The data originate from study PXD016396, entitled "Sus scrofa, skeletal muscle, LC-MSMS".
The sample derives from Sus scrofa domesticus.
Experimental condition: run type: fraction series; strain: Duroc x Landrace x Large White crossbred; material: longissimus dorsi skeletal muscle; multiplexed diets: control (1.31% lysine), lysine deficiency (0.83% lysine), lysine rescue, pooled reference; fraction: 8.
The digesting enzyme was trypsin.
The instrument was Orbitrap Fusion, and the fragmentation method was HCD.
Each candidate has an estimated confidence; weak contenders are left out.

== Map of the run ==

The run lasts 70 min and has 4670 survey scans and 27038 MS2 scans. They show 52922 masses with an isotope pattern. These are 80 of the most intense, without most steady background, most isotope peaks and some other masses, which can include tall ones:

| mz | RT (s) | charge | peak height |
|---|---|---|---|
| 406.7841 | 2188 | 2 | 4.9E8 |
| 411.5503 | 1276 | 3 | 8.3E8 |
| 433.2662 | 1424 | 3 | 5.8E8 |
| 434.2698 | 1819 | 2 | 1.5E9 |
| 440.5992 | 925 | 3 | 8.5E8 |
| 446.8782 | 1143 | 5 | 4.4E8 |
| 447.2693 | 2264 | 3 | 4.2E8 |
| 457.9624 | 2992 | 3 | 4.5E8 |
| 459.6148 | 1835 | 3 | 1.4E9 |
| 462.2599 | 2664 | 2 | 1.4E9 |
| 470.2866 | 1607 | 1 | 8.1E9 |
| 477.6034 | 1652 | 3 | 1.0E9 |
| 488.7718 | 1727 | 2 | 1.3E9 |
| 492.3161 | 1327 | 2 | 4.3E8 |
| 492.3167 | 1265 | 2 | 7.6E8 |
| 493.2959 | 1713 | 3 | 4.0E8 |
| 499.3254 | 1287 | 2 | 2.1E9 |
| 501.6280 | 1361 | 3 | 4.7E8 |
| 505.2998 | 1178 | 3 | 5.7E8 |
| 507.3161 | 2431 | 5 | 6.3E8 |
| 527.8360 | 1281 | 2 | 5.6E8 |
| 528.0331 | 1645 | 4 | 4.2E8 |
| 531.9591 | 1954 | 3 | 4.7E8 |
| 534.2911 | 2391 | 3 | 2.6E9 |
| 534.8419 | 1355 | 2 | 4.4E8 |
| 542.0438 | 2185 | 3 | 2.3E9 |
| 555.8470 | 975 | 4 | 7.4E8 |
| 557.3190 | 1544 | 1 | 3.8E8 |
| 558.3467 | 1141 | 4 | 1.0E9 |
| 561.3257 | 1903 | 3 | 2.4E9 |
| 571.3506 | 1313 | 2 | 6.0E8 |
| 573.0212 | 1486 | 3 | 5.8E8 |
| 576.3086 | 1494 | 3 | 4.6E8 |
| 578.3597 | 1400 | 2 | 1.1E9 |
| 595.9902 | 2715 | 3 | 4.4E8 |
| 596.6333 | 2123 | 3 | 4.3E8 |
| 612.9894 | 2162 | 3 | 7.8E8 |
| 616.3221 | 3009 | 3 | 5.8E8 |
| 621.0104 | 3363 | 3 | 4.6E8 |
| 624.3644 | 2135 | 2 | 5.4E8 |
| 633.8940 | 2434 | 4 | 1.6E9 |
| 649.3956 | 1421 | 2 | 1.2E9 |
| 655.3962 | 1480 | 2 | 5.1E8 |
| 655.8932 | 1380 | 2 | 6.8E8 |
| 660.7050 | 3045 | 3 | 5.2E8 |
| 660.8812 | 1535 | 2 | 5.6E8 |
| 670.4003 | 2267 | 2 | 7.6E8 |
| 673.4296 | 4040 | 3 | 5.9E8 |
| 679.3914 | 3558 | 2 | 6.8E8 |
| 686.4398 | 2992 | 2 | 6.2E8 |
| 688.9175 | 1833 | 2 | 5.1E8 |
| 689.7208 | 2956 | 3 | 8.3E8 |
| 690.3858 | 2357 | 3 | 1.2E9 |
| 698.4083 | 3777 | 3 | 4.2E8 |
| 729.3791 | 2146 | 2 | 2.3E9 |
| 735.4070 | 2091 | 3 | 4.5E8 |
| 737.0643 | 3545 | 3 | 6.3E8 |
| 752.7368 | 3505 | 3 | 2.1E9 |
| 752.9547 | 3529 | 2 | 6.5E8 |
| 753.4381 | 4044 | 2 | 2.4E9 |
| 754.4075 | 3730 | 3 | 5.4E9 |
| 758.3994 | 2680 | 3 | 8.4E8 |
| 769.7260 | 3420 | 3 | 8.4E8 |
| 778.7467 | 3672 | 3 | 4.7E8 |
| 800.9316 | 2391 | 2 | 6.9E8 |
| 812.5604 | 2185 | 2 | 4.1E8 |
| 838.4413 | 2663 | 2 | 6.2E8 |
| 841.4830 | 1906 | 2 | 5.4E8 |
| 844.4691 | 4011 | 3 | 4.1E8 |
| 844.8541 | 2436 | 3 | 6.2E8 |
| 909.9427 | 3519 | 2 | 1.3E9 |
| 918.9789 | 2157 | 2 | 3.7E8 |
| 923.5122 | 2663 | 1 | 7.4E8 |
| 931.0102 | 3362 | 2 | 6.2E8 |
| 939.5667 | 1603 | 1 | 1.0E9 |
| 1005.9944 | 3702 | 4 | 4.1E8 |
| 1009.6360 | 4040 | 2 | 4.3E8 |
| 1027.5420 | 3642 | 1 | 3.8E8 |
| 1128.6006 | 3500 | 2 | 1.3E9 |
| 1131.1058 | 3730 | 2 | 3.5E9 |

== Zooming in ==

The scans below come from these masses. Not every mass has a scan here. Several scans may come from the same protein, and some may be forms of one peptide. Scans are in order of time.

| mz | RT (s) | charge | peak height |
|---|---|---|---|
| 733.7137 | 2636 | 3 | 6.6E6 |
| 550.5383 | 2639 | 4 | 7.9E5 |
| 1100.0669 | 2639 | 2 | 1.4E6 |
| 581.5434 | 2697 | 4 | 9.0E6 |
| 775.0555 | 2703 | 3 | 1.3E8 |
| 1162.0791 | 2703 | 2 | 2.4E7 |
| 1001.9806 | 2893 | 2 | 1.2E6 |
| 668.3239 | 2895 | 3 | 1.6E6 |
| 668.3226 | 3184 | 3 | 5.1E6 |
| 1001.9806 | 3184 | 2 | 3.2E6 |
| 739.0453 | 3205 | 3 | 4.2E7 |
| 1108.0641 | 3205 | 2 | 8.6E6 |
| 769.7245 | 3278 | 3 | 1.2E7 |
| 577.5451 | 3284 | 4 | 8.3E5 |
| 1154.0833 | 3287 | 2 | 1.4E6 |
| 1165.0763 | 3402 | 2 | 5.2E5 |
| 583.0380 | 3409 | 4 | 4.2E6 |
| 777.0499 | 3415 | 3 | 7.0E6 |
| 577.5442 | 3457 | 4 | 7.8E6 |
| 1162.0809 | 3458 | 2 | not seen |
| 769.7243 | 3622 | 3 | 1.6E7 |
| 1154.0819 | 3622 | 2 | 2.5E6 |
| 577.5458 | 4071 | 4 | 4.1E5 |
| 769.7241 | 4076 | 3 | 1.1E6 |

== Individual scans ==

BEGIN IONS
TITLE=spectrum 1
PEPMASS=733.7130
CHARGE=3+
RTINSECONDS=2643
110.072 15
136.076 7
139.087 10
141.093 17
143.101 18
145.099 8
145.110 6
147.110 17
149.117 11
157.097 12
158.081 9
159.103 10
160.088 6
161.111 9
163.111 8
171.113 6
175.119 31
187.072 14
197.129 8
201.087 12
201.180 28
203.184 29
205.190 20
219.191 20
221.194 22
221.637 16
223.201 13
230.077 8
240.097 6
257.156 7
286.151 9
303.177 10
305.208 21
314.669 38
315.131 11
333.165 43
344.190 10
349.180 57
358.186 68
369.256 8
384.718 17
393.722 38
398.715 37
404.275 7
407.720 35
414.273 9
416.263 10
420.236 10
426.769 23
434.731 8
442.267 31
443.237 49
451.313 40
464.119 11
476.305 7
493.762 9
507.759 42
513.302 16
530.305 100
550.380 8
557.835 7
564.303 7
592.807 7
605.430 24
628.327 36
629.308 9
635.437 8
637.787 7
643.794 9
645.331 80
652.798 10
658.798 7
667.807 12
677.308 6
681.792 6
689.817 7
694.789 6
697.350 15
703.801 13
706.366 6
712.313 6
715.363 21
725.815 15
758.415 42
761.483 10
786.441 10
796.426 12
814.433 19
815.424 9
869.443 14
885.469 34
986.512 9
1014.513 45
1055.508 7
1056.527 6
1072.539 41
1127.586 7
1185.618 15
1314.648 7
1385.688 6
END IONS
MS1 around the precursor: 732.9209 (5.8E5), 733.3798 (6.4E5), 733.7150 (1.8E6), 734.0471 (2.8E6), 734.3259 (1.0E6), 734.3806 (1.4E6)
Marked peaks:
175.119	y1
303.177	y2
416.263	y3
530.305	y4
645.331	y5
758.415	y6
1072.539	y9
1185.618	y10
1314.648	y11
1385.688	y12
442.267	b1
221.637	b1^2
513.302	b2
257.156	b2^2
628.327	b3
314.669	b3^2
715.363	b4
358.186	b4^2
814.433	b5
407.720	b5^2
885.469	b6
443.237	b6^2
1014.513	b7
507.759	b7^2
1127.586	b8
564.303	b8^2
592.807	b9^2
286.151	y2-NH3
869.443	y7-NH3
434.731	y7-H2O^2
1055.508	y9-NH3
697.350	b4-H2O
349.180	b4-H2O^2
796.426	b5-H2O
398.715	b5-H2O^2
414.273	a1
786.441	a5
986.512	a7
171.113	int VA
187.072	int AD
201.087	int AE
230.077	int DN
315.131	int GEQ
110.072	imm(H)
Interpretation: (+304.21)-HADSVAELGEQIDNLQR
Reliability: 99%

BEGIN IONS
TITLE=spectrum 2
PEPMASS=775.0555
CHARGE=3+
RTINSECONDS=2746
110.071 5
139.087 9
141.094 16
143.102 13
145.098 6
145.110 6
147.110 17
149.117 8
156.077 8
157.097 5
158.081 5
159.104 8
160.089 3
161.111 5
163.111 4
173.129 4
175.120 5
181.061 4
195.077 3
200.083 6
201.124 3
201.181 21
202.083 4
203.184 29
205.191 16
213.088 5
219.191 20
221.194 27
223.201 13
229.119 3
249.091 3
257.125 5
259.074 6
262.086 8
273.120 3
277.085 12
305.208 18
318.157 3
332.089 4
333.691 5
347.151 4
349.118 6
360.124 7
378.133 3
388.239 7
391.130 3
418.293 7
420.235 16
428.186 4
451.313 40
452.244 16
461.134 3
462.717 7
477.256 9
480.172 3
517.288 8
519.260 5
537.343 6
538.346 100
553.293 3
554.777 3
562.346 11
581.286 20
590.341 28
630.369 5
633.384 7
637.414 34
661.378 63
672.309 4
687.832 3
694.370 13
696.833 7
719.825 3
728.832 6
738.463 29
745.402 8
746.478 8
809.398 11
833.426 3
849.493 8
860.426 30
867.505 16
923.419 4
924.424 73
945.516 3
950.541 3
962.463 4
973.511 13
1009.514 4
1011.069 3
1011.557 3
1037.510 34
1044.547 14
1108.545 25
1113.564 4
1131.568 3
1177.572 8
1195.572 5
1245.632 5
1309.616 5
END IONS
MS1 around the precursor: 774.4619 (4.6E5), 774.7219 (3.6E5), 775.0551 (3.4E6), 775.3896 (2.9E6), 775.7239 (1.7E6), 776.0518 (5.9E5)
Marked peaks:
451.313	y1
538.346	y2
637.414	y3
738.463	y4
867.505	y5
452.244	b1
581.286	b2
694.370	b3
809.398	b4
924.424	b5
1037.510	b6
1108.545	b7
1195.572	b8
1309.616	b9
849.493	y5-H2O
950.541	y6-CH4SO
517.288	b2-CH4SO
630.369	b3-CH4SO
745.402	b4-CH4SO
860.426	b5-CH4SO
973.511	b6-CH4SO
1044.547	b7-CH4SO
1177.572	b8-H2O
553.293	a2
1009.514	a6
349.118	int SNM(+15.99)
378.133	int M(+15.99)ET
Interpretation: (+304.21)-M(+15.99)EIDDLASNM(+15.99)ETVSK(+304.21)
Reliability: 99%

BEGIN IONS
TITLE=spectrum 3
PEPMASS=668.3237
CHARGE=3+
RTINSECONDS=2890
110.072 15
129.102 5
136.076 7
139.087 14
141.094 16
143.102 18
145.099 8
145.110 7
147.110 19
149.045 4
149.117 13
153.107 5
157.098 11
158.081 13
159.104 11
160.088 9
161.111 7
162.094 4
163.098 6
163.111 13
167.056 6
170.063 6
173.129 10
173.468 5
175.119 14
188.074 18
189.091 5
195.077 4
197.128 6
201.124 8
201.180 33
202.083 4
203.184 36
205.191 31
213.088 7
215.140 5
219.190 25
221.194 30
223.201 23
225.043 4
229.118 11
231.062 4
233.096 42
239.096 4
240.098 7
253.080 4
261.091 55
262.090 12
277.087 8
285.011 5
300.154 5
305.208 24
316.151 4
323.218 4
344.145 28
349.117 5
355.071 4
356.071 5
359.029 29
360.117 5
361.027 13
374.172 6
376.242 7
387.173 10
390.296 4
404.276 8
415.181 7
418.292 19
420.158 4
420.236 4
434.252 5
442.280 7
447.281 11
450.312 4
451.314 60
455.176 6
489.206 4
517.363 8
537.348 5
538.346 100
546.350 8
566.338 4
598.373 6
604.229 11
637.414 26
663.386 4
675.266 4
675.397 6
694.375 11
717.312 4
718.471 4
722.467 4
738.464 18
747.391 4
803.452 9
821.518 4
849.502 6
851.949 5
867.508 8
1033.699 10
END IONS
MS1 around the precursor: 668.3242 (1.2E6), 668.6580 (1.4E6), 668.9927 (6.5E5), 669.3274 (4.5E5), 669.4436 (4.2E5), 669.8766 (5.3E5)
Against scan 2, the neutral mass is about 320.20 Da lighter. Shared peaks include that scan's y1, y2, y3, y4 and y5. Shifted by that mass: that scan's b2 to 261.091, b3 to 374.172, b4 to 489.206, b5 to 604.229, b6 to 717.312.
Marked peaks:
451.314	y1
538.346	y2
637.414	y3
738.464	y4
867.508	y5
434.252	y5^2
261.091	b2
374.172	b3
489.206	b4
604.229	b5
717.312	b6
849.502	y5-H2O
233.096	a2
300.154	int DLA
344.145	int IDD
349.117	int SNM(+15.99)
415.181	int DDLA
Interpretation: MEIDDLASNM(+15.99)ETVSK(+304.21)
Reliability: 99%

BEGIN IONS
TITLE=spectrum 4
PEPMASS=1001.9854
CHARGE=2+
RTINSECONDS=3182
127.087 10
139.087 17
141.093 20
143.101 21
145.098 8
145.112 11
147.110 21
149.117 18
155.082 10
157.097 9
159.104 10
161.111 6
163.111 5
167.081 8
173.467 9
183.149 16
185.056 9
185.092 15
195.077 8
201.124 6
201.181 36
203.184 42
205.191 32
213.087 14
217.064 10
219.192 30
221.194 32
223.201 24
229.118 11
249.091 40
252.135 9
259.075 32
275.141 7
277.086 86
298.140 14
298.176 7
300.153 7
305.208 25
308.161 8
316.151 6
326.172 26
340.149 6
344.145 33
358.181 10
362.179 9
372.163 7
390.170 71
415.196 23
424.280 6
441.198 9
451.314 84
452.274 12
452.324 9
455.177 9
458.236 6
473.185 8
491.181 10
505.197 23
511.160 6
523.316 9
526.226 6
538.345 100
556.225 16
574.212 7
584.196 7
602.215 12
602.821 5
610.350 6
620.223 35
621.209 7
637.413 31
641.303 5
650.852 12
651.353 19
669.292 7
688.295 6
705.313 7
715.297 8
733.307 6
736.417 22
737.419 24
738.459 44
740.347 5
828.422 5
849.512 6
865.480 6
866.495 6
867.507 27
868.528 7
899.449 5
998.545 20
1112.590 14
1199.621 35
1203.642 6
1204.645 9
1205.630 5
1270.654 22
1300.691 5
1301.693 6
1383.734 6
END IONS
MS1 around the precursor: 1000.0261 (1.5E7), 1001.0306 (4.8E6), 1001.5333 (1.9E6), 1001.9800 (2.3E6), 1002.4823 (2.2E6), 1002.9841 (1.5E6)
The same neutral mass as scan 3, in a different charge state, but 5 min later. A modification may sit on another residue here, which would move the fragments between the two sites. The peaks in common include scan 3's y1, y2, y3, y4 and y5.
Marked peaks:
451.314	y1
538.345	y2
637.413	y3
738.459	y4
867.507	y5
998.545	y6
1112.590	y7
1199.621	y8
1270.654	y9
1383.734	y10
277.086	b2
390.170	b3
505.197	b4
620.223	b5
733.307	b6
849.512	y5-H2O
213.087	b2-CH4SO
259.075	b2-H2O
326.172	b3-CH4SO
372.163	b3-H2O
441.198	b4-CH4SO
556.225	b5-CH4SO
602.215	b5-H2O
715.297	b6-H2O
740.347	b7-CH4SO
249.091	a2
362.179	a3
705.313	a6
201.124	int TV
229.118	int ID
300.153	int DLA
344.145	int IDD
473.185	int EIDD
Interpretation: M(+15.99)EIDDLASNMETVSK(+304.21)
Reliability: 99%

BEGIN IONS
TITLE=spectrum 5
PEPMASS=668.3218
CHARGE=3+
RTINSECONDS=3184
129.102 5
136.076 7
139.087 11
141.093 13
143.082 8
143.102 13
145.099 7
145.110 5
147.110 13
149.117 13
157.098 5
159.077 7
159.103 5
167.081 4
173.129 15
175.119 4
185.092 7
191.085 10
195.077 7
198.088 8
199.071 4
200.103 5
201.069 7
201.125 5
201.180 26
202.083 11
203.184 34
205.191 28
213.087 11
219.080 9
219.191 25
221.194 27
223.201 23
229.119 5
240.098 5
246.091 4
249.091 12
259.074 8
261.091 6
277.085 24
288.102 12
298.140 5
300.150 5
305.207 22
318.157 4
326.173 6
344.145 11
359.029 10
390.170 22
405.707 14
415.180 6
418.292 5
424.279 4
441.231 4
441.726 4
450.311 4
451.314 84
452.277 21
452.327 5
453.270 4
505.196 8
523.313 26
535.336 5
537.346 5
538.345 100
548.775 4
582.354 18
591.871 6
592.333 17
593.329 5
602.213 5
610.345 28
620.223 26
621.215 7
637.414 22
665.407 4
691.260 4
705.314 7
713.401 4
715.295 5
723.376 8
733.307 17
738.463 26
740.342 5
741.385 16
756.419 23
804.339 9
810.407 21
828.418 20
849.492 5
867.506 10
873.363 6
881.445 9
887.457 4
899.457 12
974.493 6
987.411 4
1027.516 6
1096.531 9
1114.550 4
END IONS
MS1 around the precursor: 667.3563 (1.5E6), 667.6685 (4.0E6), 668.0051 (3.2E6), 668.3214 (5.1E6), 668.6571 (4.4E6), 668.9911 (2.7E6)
The same precursor as scan 3, but 5 min later. A modification may sit on another residue here, which would move the fragments between the two sites. Shared peaks include scan 3's y1, y2, y3, y4 and y5.
Marked peaks:
451.314	y1
538.345	y2
637.414	y3
738.463	y4
867.506	y5
277.085	b2
390.170	b3
505.196	b4
620.223	b5
733.307	b6
804.339	b7
849.492	y5-H2O
741.385	y11-NH3^2
213.087	b2-CH4SO
259.074	b2-H2O
602.213	b5-H2O
715.295	b6-H2O
740.342	b7-CH4SO
873.363	b8-H2O
987.411	b9-H2O
249.091	a2
705.314	a6
344.145	int IDD
415.180	int DDLA
Interpretation: M(+15.99)EIDDLASNMETVSK(+304.21)
Reliability: 99%

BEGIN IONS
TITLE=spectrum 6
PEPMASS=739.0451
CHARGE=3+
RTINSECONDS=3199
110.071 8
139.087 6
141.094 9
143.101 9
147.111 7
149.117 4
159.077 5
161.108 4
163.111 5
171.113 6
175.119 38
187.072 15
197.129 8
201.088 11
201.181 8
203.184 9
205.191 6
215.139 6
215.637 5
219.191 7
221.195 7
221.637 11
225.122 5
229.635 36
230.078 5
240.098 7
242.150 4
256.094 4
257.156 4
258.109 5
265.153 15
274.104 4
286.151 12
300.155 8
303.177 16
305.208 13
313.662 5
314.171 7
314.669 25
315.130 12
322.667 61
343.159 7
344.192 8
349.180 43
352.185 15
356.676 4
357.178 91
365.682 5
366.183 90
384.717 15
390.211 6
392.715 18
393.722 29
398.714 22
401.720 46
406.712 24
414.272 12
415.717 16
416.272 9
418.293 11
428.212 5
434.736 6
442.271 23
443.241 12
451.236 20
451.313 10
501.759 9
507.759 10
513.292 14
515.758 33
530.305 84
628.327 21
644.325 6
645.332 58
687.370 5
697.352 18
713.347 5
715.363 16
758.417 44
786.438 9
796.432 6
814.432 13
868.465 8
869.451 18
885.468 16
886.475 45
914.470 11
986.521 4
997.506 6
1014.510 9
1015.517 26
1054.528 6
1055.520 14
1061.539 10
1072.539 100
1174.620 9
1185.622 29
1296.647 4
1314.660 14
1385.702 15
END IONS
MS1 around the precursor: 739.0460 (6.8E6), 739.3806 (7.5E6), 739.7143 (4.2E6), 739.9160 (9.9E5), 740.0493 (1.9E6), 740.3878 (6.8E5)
Marked peaks:
175.119	y1
303.177	y2
530.305	y4
645.332	y5
758.417	y6
886.475	y7
1015.517	y8
1072.539	y9
1185.622	y10
1314.660	y11
1385.702	y12
229.635	b1^2
265.153	b2^2
644.325	b3
322.667	b3^2
366.183	b4^2
415.717	b5^2
451.236	b6^2
515.758	b7^2
286.151	y2-NH3
868.465	y7-H2O
869.451	y7-NH3
434.736	y7-H2O^2
997.506	y8-H2O
1054.528	y9-H2O
1055.520	y9-NH3
1296.647	y11-H2O
313.662	b3-H2O^2
713.347	b4-H2O
357.178	b4-H2O^2
406.712	b5-H2O^2
159.077	int AD-CO
171.113	int VA
187.072	int AD
201.088	int AE
230.078	int DN
240.098	int EQ-H2O
242.150	int QI
256.094	int ADS-H2O
258.109	int EQ
274.104	int ADS
300.155	int VAE
314.171	int AEL
315.130	int GEQ
343.159	int IDN
428.212	int LGEQ
110.071	imm(H)
Interpretation: (+304.21)-H(+15.99)ADSVAELGEQIDNLQR
Reliability: 30%
Other possibilities: anything else 70%

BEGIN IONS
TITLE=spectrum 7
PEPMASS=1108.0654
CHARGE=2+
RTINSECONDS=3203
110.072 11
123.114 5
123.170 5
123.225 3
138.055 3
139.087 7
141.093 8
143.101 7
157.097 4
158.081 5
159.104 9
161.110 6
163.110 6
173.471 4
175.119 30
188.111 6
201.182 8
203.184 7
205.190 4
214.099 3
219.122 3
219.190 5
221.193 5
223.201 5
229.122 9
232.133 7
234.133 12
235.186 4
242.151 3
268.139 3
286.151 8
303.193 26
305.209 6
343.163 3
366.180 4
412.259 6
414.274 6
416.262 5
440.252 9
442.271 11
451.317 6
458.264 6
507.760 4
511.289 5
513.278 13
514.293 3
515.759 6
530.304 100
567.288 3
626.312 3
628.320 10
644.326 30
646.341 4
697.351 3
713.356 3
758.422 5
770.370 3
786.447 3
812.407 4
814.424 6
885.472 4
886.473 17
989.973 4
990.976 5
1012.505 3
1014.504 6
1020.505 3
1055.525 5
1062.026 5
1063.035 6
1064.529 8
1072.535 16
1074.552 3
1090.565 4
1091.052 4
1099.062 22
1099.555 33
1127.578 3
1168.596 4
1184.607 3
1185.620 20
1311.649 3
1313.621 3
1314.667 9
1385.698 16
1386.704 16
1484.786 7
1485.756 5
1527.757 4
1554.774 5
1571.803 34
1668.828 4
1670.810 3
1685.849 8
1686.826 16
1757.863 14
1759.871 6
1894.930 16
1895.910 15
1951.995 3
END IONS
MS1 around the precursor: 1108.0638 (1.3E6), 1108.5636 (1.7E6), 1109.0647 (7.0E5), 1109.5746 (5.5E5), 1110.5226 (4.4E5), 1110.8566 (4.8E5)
Compared with scan 1, this peptide measures about 16.00 Da heavier. Recurring here: scan 1's y1, y3, y4, y6, y9, y10, y11 and y12. Moved by the same mass: scan 1's b1 to 458.264, b3 to 644.326.
Marked peaks:
175.119	y1
416.262	y3
530.304	y4
758.422	y6
886.473	y7
1072.535	y9
1185.620	y10
1314.667	y11
1385.698	y12
1484.786	y13
1571.803	y14
1686.826	y15
1757.863	y16
458.264	b1
644.326	b3
286.151	y2-NH3
513.278	y4-NH3
1168.596	y10-NH3
1554.774	y14-NH3
511.289	b2-H2O
626.312	b3-H2O
713.356	b4-H2O
1012.505	b7-H2O
1311.649	b10-H2O
1894.930	b15-H2O
1895.910	b15-NH3
1099.062	precursor-H2O^2
1099.555	precursor-NH3^2
242.151	int QI
343.163	int IDN
110.072	imm(H)
1386.704	y12 M+1
Interpretation: (+304.21)-H(+15.99)ADSVAELGEQIDNLQR
Reliability: 90%

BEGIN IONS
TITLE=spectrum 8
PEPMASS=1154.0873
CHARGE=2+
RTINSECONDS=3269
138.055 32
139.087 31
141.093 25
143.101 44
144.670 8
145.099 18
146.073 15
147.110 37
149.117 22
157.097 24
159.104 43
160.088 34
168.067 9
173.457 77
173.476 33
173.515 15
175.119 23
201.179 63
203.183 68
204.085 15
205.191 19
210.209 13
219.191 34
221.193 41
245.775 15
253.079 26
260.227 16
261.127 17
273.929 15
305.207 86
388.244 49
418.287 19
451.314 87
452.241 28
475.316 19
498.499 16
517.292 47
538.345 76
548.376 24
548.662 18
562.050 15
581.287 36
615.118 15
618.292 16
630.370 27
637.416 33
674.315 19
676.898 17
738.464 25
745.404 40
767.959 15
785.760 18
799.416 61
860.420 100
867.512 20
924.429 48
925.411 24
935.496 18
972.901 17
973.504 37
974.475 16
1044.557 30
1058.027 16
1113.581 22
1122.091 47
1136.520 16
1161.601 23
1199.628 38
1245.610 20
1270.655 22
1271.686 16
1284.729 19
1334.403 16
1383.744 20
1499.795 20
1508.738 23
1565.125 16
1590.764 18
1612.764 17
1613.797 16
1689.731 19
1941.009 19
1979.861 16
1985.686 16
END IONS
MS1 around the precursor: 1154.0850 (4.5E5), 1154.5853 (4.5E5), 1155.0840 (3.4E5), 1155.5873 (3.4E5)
Compared with scan 2, the neutral mass is about 15.98 Da lighter. Shared peaks include that scan's b1, b2, b5, y1, y2, y3, y4 and y5.
Marked peaks:
451.314	y1
538.345	y2
637.416	y3
738.464	y4
867.512	y5
1199.628	y8
1270.655	y9
1383.744	y10
1613.797	y12
452.241	b1
581.287	b2
924.429	b5
517.292	b2-CH4SO
630.370	b3-CH4SO
745.404	b4-CH4SO
973.504	b6-CH4SO
1122.091	precursor-CH4SO^2
Interpretation: (+304.21)-M(+15.99)EIDDLASNMETVSK(+304.21)
Reliability: 99%

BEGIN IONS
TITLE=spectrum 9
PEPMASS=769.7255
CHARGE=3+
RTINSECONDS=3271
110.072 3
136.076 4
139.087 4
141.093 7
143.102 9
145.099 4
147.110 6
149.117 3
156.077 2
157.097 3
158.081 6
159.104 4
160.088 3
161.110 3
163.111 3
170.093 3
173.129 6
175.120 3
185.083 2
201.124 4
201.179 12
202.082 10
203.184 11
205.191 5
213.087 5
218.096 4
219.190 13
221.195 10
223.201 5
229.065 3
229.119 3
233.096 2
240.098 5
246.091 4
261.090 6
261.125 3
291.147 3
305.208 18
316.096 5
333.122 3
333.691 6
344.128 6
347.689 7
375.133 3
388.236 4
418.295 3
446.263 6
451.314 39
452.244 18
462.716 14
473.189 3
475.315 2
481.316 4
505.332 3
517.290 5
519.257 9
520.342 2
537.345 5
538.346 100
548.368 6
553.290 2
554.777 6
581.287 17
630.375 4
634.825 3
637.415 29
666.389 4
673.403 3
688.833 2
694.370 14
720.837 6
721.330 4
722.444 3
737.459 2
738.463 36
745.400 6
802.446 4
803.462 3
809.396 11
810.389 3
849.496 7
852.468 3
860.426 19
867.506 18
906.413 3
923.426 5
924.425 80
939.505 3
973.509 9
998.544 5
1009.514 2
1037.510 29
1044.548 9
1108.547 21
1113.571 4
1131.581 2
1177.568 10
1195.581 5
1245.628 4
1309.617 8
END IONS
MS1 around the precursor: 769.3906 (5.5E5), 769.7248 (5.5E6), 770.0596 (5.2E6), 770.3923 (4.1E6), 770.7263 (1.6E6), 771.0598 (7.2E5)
The same neutral mass as scan 8, at another charge and at about the same time. Shared peaks include that scan's b1, b2, b5, y1, y2, y3, y4 and y5.
Marked peaks:
451.314	y1
538.346	y2
637.415	y3
738.463	y4
867.506	y5
998.544	y6
452.244	b1
581.287	b2
694.370	b3
809.396	b4
924.425	b5
1037.510	b6
1108.547	b7
1195.581	b8
1309.617	b9
520.342	y2-H2O
849.496	y5-H2O
517.290	b2-CH4SO
630.375	b3-CH4SO
745.400	b4-CH4SO
860.426	b5-CH4SO
906.413	b5-H2O
973.509	b6-CH4SO
1044.548	b7-CH4SO
1131.581	b8-CH4SO
1177.568	b8-H2O
553.290	a2
1009.514	a6
173.129	int TV-CO
201.124	int TV
202.082	int SN
218.096	int NM-CO
229.119	int ID
233.096	int ME-CO
246.091	int NM
261.090	int ME
333.122	int SNM
375.133	int NME
Interpretation: (+304.21)-M(+15.99)EIDDLASNMETVSK(+304.21)
Reliability: 99%

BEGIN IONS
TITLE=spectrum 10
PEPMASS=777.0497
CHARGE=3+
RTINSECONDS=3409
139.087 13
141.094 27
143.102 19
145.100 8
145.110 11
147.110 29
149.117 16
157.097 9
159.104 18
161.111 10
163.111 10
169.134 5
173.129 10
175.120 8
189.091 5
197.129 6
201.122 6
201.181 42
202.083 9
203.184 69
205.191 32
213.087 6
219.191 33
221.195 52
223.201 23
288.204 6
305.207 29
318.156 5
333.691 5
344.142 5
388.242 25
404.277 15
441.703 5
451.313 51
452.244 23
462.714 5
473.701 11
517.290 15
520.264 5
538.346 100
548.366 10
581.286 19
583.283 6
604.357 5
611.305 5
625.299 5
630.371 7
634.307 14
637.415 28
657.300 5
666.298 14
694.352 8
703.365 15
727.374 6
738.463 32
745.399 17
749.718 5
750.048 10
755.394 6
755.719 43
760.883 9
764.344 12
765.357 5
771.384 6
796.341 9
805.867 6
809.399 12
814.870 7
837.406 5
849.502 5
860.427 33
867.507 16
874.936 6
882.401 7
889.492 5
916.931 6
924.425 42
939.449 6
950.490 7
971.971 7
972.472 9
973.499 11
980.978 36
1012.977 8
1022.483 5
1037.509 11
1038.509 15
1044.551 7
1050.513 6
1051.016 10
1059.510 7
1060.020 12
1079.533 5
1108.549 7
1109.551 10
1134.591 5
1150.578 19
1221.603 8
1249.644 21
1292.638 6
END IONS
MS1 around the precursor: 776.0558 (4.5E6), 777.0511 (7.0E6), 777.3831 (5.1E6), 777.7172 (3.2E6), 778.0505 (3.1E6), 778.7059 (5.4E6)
Compared with scan 2, the neutral mass is about 5.98 Da heavier. The peaks in common include that scan's b4, b5, b6, b7, y1, y2, y3 and y4.
Marked peaks:
451.313	y1
538.346	y2
637.415	y3
738.463	y4
889.492	y5
1134.591	y7
1221.603	y8
611.305	y8^2
1292.638	y9
703.365	y10^2
760.883	y11^2
874.936	y13^2
939.449	y14^2
452.244	b1
581.286	b2
809.399	b4
924.425	b5
1037.509	b6
1108.549	b7
694.352	y10-H2O^2
517.290	b2-CH4SO
630.371	b3-CH4SO
745.399	b4-CH4SO
860.427	b5-CH4SO
1044.551	b7-CH4SO
755.719	precursor-CH4SO^3
771.384	precursor-NH3^3
344.142	int IDD
Interpretation: (+304.21)-M(+15.99)EIDDLASNMETVSK(+304.21) plus a sodium ion in place of a proton (+21.982 Da), site not determined
Reliability: 90%

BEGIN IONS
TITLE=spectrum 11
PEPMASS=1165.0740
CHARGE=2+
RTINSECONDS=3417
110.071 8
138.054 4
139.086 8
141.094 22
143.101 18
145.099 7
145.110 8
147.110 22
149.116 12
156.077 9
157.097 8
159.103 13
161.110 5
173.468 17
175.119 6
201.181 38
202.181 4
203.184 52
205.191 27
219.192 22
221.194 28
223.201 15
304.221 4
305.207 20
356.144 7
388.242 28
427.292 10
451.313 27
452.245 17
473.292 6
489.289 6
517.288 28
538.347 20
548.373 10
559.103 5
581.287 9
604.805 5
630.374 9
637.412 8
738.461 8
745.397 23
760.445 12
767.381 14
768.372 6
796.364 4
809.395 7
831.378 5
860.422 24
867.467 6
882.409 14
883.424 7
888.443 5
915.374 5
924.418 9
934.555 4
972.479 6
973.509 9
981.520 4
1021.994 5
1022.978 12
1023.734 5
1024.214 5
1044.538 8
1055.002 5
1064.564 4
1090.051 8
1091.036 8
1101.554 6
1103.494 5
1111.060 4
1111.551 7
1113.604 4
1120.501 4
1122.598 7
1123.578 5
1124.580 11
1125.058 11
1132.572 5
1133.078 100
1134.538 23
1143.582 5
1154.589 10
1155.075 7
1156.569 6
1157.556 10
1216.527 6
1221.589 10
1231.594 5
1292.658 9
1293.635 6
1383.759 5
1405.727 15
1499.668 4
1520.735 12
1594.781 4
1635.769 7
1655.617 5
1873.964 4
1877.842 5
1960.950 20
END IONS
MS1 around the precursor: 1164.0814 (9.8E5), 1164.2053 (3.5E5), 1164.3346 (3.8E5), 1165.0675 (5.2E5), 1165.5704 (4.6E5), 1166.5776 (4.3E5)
Marked peaks:
451.313	y1
538.347	y2
637.412	y3
738.461	y4
1221.589	y8
1292.658	y9
1405.727	y10
1520.735	y11
1635.769	y12
452.245	b1
581.287	b2
809.395	b4
924.418	b5
517.288	b2-CH4SO
630.374	b3-CH4SO
745.397	b4-CH4SO
860.422	b5-CH4SO
973.509	b6-CH4SO
1044.538	b7-CH4SO
1156.569	precursor-NH3^2
Interpretation: (+304.21)-M(+15.99)EIDDLASNMETVSK(+304.21), carrying a sodium ion in place of a proton (+21.982 Da) at an undetermined site
Reliability: 40%
Other possibilities: anything else 60%

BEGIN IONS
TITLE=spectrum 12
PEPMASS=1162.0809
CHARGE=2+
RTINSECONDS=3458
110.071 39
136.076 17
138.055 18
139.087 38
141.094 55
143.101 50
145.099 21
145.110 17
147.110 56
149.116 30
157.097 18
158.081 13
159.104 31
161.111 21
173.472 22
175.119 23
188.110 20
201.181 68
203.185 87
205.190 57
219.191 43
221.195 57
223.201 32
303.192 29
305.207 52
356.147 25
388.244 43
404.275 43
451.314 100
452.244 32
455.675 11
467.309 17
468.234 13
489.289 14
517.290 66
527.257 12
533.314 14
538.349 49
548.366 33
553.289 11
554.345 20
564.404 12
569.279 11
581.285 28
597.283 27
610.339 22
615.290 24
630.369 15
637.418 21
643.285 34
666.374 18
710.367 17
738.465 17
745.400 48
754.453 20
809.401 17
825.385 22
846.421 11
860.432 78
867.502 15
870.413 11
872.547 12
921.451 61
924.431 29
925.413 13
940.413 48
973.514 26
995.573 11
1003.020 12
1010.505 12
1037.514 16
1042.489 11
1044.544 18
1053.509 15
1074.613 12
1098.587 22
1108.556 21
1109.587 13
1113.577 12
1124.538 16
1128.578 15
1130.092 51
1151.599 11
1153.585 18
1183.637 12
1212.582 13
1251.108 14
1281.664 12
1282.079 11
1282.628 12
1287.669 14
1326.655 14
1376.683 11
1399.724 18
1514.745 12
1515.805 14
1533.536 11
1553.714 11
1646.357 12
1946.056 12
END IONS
Same neutral mass as scan 2, at another charge, but 12 min later. The peaks in common include scan 2's b5, b6, b7, y1, y2, y3, y4 and y5.
Marked peaks:
451.314	y1
538.349	y2
637.418	y3
738.465	y4
867.502	y5
1128.578	y7
1399.724	y10
1514.745	y11
452.244	b1
581.285	b2
809.401	b4
924.431	b5
1037.514	b6
1108.556	b7
517.290	b2-CH4SO
630.369	b3-CH4SO
745.400	b4-CH4SO
860.432	b5-CH4SO
973.514	b6-CH4SO
1044.544	b7-CH4SO
553.289	a2
666.374	a3
1153.585	precursor-NH3^2
Interpretation: (+304.21)-M(+15.99)EIDDLASNM(+15.99)ETVSK(+304.21)
Reliability: 99%

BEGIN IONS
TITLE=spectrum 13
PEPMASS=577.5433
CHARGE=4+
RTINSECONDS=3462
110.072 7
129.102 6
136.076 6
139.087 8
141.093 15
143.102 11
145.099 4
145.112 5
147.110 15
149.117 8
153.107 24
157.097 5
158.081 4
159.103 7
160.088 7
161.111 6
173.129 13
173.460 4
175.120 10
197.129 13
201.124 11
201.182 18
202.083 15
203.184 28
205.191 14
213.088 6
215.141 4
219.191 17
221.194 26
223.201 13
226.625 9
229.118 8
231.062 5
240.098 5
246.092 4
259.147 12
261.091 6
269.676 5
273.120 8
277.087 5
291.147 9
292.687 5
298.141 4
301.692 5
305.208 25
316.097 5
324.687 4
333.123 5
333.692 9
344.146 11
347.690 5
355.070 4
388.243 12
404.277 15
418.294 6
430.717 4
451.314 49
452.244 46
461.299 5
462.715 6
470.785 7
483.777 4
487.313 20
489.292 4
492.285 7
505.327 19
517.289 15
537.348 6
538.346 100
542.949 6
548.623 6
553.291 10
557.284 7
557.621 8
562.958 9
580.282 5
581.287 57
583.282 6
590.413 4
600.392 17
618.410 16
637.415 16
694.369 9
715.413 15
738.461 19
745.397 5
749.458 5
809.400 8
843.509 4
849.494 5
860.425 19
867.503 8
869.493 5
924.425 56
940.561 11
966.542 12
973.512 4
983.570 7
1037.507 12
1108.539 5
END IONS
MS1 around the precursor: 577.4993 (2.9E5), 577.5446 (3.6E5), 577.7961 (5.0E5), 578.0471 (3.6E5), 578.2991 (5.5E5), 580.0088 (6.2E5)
The same neutral mass as scan 9, in a different charge state, but 3 min later. Recurring here: that scan's b5, b6, b7, y1, y2, y3, y4 and y5.
Marked peaks:
451.314	y1
538.346	y2
269.676	y2^2
637.415	y3
738.461	y4
867.503	y5
452.244	b1
581.287	b2
694.369	b3
809.400	b4
924.425	b5
1037.507	b6
1108.539	b7
849.494	y5-H2O
517.289	b2-CH4SO
745.397	b4-CH4SO
860.425	b5-CH4SO
973.512	b6-CH4SO
553.291	a2
273.120	int ASN
333.123	int SNM
305.208	tag ion
Interpretation: (+304.21)-M(+15.99)EIDDLASNMETVSK(+304.21)
Reliability: 99%

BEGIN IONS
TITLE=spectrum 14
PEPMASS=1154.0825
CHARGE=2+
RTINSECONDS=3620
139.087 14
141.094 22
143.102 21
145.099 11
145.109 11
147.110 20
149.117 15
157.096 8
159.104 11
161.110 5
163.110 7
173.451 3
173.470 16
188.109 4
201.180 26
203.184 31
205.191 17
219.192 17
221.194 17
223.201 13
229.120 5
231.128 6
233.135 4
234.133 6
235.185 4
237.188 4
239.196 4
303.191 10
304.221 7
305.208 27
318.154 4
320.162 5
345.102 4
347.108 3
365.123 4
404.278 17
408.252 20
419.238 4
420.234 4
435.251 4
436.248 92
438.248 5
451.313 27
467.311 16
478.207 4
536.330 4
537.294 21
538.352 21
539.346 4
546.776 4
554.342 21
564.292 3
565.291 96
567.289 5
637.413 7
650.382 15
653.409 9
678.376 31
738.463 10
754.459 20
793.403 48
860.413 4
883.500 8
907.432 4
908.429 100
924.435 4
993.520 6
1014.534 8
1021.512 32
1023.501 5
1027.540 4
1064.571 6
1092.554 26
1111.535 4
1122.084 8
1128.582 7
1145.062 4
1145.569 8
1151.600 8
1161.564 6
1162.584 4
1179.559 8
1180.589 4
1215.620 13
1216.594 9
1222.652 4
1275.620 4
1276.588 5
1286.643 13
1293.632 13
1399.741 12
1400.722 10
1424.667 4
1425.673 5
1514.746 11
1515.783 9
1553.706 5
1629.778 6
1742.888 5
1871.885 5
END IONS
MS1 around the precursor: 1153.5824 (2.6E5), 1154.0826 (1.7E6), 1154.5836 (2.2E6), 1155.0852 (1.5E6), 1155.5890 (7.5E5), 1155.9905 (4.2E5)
The same neutral mass as scan 9, at another charge, but 6 min later. A modification may sit on another residue here, which would move the fragments between the two sites. Recurring here: scan 9's y1, y2, y3 and y4.
Marked peaks:
451.313	y1
538.352	y2
637.413	y3
738.463	y4
1014.534	y6
1128.582	y7
1215.620	y8
1286.643	y9
1399.741	y10
1514.746	y11
1629.778	y12
1742.888	y13
1871.885	y14
436.248	b1
565.291	b2
678.376	b3
793.403	b4
908.429	b5
1021.512	b6
1092.554	b7
1179.559	b8
1293.632	b9
1111.535	y7-NH3
1222.652	y9-CH4SO
1161.564	b8-H2O
1275.620	b9-H2O
1276.588	b9-NH3
408.252	a1
537.294	a2
650.382	a3
993.520	a6
1122.084	precursor-CH4SO^2
1145.062	precursor-H2O^2
1145.569	precursor-NH3^2
305.208	tag ion
Interpretation: (+304.21)-MEIDDLASNM(+15.99)ETVSK(+304.21)
Reliability: 99%

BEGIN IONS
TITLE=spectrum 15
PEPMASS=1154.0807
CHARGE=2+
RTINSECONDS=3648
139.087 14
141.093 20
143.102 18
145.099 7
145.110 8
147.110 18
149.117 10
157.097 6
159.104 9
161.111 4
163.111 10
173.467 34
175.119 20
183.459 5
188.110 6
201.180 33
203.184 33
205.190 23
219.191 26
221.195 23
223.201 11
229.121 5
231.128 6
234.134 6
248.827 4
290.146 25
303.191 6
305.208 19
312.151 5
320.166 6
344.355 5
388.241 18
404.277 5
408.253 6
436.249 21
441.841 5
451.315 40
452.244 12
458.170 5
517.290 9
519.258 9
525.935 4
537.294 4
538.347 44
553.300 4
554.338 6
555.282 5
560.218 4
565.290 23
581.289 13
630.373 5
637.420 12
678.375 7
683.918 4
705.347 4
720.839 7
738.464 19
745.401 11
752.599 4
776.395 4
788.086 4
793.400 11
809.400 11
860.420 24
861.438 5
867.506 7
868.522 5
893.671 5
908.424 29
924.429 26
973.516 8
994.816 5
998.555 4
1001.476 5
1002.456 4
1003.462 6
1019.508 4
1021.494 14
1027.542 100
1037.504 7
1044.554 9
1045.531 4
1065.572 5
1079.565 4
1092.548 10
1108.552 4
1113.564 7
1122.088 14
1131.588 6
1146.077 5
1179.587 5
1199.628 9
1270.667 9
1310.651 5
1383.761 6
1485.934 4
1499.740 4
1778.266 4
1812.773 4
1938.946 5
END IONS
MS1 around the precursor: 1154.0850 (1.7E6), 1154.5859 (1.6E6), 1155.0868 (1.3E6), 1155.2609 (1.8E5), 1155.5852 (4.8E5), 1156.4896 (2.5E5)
Same neutral mass as scan 13, at another charge, but 3 min later. The peaks in common include that scan's b5, b6, b7, y1, y2, y3, y4 and y5.
Marked peaks:
451.315	y1
538.347	y2
637.420	y3
738.464	y4
867.506	y5
998.555	y6
1199.628	y8
1270.667	y9
1383.761	y10
452.244	b1
581.289	b2
809.400	b4
924.429	b5
1037.504	b6
1108.552	b7
517.290	b2-CH4SO
630.373	b3-CH4SO
745.401	b4-CH4SO
973.516	b6-CH4SO
1019.508	b6-H2O
1044.554	b7-CH4SO
1131.588	b8-CH4SO
553.300	a2
1122.088	precursor-CH4SO^2
Interpretation: (+304.21)-M(+15.99)EIDDLASNMETVSK(+304.21)
Reliability: 99%

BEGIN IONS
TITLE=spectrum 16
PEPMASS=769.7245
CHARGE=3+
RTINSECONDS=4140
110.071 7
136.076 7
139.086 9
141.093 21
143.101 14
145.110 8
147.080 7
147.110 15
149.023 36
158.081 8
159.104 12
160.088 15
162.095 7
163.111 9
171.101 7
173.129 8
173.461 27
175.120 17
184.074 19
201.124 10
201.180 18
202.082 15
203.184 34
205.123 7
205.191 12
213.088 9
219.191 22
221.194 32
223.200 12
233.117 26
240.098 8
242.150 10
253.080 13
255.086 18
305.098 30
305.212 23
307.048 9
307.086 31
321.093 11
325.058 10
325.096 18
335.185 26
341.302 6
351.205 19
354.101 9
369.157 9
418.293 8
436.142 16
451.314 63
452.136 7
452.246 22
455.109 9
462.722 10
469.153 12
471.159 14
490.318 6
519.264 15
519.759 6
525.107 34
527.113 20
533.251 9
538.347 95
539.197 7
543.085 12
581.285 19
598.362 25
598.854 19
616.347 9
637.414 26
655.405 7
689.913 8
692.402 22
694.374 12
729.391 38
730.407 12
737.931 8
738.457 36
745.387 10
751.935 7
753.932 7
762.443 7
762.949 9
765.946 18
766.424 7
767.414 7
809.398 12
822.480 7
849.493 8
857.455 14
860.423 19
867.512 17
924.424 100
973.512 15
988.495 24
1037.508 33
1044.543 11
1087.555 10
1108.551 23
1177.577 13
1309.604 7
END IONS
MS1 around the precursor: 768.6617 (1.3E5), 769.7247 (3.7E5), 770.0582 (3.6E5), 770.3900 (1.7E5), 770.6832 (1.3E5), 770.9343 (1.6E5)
Same neutral mass as scan 14, at another charge, but 9 min later. A modification may sit on another residue here, which would move the fragments between the two sites. The peaks in common include scan 14's y1, y2, y3 and y4.
Marked peaks:
451.314	y1
538.347	y2
637.414	y3
738.457	y4
867.512	y5
452.246	b1
581.285	b2
694.374	b3
809.398	b4
924.424	b5
1037.508	b6
1108.551	b7
1309.604	b9
849.493	y5-H2O
860.423	b5-CH4SO
973.512	b6-CH4SO
1044.543	b7-CH4SO
1177.577	b8-H2O
305.212	tag ion
Interpretation: (+304.21)-M(+15.99)EIDDLASNMETVSK(+304.21)
Reliability: 99%

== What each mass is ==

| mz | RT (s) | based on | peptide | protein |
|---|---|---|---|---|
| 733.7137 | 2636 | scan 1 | (+304.21)-HADSVAELGEQIDNLQR | MYH1 (or a close relative) |
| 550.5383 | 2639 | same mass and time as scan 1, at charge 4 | (+304.21)-HADSVAELGEQIDNLQR | MYH1 (or a close relative) |
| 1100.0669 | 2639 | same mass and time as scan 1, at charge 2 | (+304.21)-HADSVAELGEQIDNLQR | MYH1 (or a close relative) |
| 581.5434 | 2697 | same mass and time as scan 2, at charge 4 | (+304.21)-M(+15.99)EIDDLASNM(+15.99)ETVSK(+304.21) | MYH1 (or a close relative) |
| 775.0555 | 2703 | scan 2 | (+304.21)-M(+15.99)EIDDLASNM(+15.99)ETVSK(+304.21) | MYH1 (or a close relative) |
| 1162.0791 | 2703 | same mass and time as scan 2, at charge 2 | (+304.21)-M(+15.99)EIDDLASNM(+15.99)ETVSK(+304.21) | MYH1 (or a close relative) |
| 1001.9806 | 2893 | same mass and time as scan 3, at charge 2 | MEIDDLASNM(+15.99)ETVSK(+304.21) | MYH1 (or a close relative) |
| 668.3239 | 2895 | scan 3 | MEIDDLASNM(+15.99)ETVSK(+304.21) | MYH1 (or a close relative) |
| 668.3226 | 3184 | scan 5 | M(+15.99)EIDDLASNMETVSK(+304.21) | MYH1 (or a close relative) |
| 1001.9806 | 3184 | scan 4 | M(+15.99)EIDDLASNMETVSK(+304.21) | MYH1 (or a close relative) |
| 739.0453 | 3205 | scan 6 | (+304.21)-H(+15.99)ADSVAELGEQIDNLQR (only a guess) | MYH1 (or a close relative), if the peptide is right |
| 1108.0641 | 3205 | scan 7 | (+304.21)-H(+15.99)ADSVAELGEQIDNLQR | MYH1 (or a close relative) |
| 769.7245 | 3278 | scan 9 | (+304.21)-M(+15.99)EIDDLASNMETVSK(+304.21) | MYH1 (or a close relative) |
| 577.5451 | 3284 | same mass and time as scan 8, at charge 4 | (+304.21)-M(+15.99)EIDDLASNMETVSK(+304.21) | MYH1 (or a close relative) |
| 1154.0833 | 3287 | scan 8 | (+304.21)-M(+15.99)EIDDLASNMETVSK(+304.21) | MYH1 (or a close relative) |
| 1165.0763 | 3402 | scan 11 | (+304.21)-M(+15.99)EIDDLASNMETVSK(+304.21), carrying a sodium ion in place of a proton (+21.982 Da) at an undetermined site (only a guess) | MYH1 (or a close relative), if the peptide is right |
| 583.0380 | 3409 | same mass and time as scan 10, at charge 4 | (+304.21)-M(+15.99)EIDDLASNMETVSK(+304.21) plus a sodium ion in place of a proton (+21.982 Da), site not determined | MYH1 (or a close relative) |
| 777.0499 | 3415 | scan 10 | (+304.21)-M(+15.99)EIDDLASNMETVSK(+304.21) with a sodium ion in place of a proton (+21.982 Da); the site is not settled | MYH1 (or a close relative) |
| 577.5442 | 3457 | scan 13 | (+304.21)-M(+15.99)EIDDLASNMETVSK(+304.21) | MYH1 (or a close relative) |
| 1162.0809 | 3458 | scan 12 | (+304.21)-M(+15.99)EIDDLASNM(+15.99)ETVSK(+304.21) | MYH1 (or a close relative) |
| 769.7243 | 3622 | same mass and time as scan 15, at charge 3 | (+304.21)-M(+15.99)EIDDLASNMETVSK(+304.21) | MYH1 (or a close relative) |
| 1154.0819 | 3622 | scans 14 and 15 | (+304.21)-MEIDDLASNM(+15.99)ETVSK(+304.21) | MYH1 (or a close relative) |
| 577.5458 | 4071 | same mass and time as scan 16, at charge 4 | (+304.21)-M(+15.99)EIDDLASNMETVSK(+304.21) | MYH1 (or a close relative) |
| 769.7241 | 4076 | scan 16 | (+304.21)-M(+15.99)EIDDLASNMETVSK(+304.21) | MYH1 (or a close relative) |

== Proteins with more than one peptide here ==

- Scans 1, 2, 3, 4, 5, 7, 8, 9, 10, 12, 13, 14, 15 and 16: 2 peptides of Myosin-1 (MYH1, Q9TV61). These scans cover residues 1200-1216 and 1230-1244 of its 1939 residues. Each could also come from a close relative. Scans 6 and 11 may belong here too.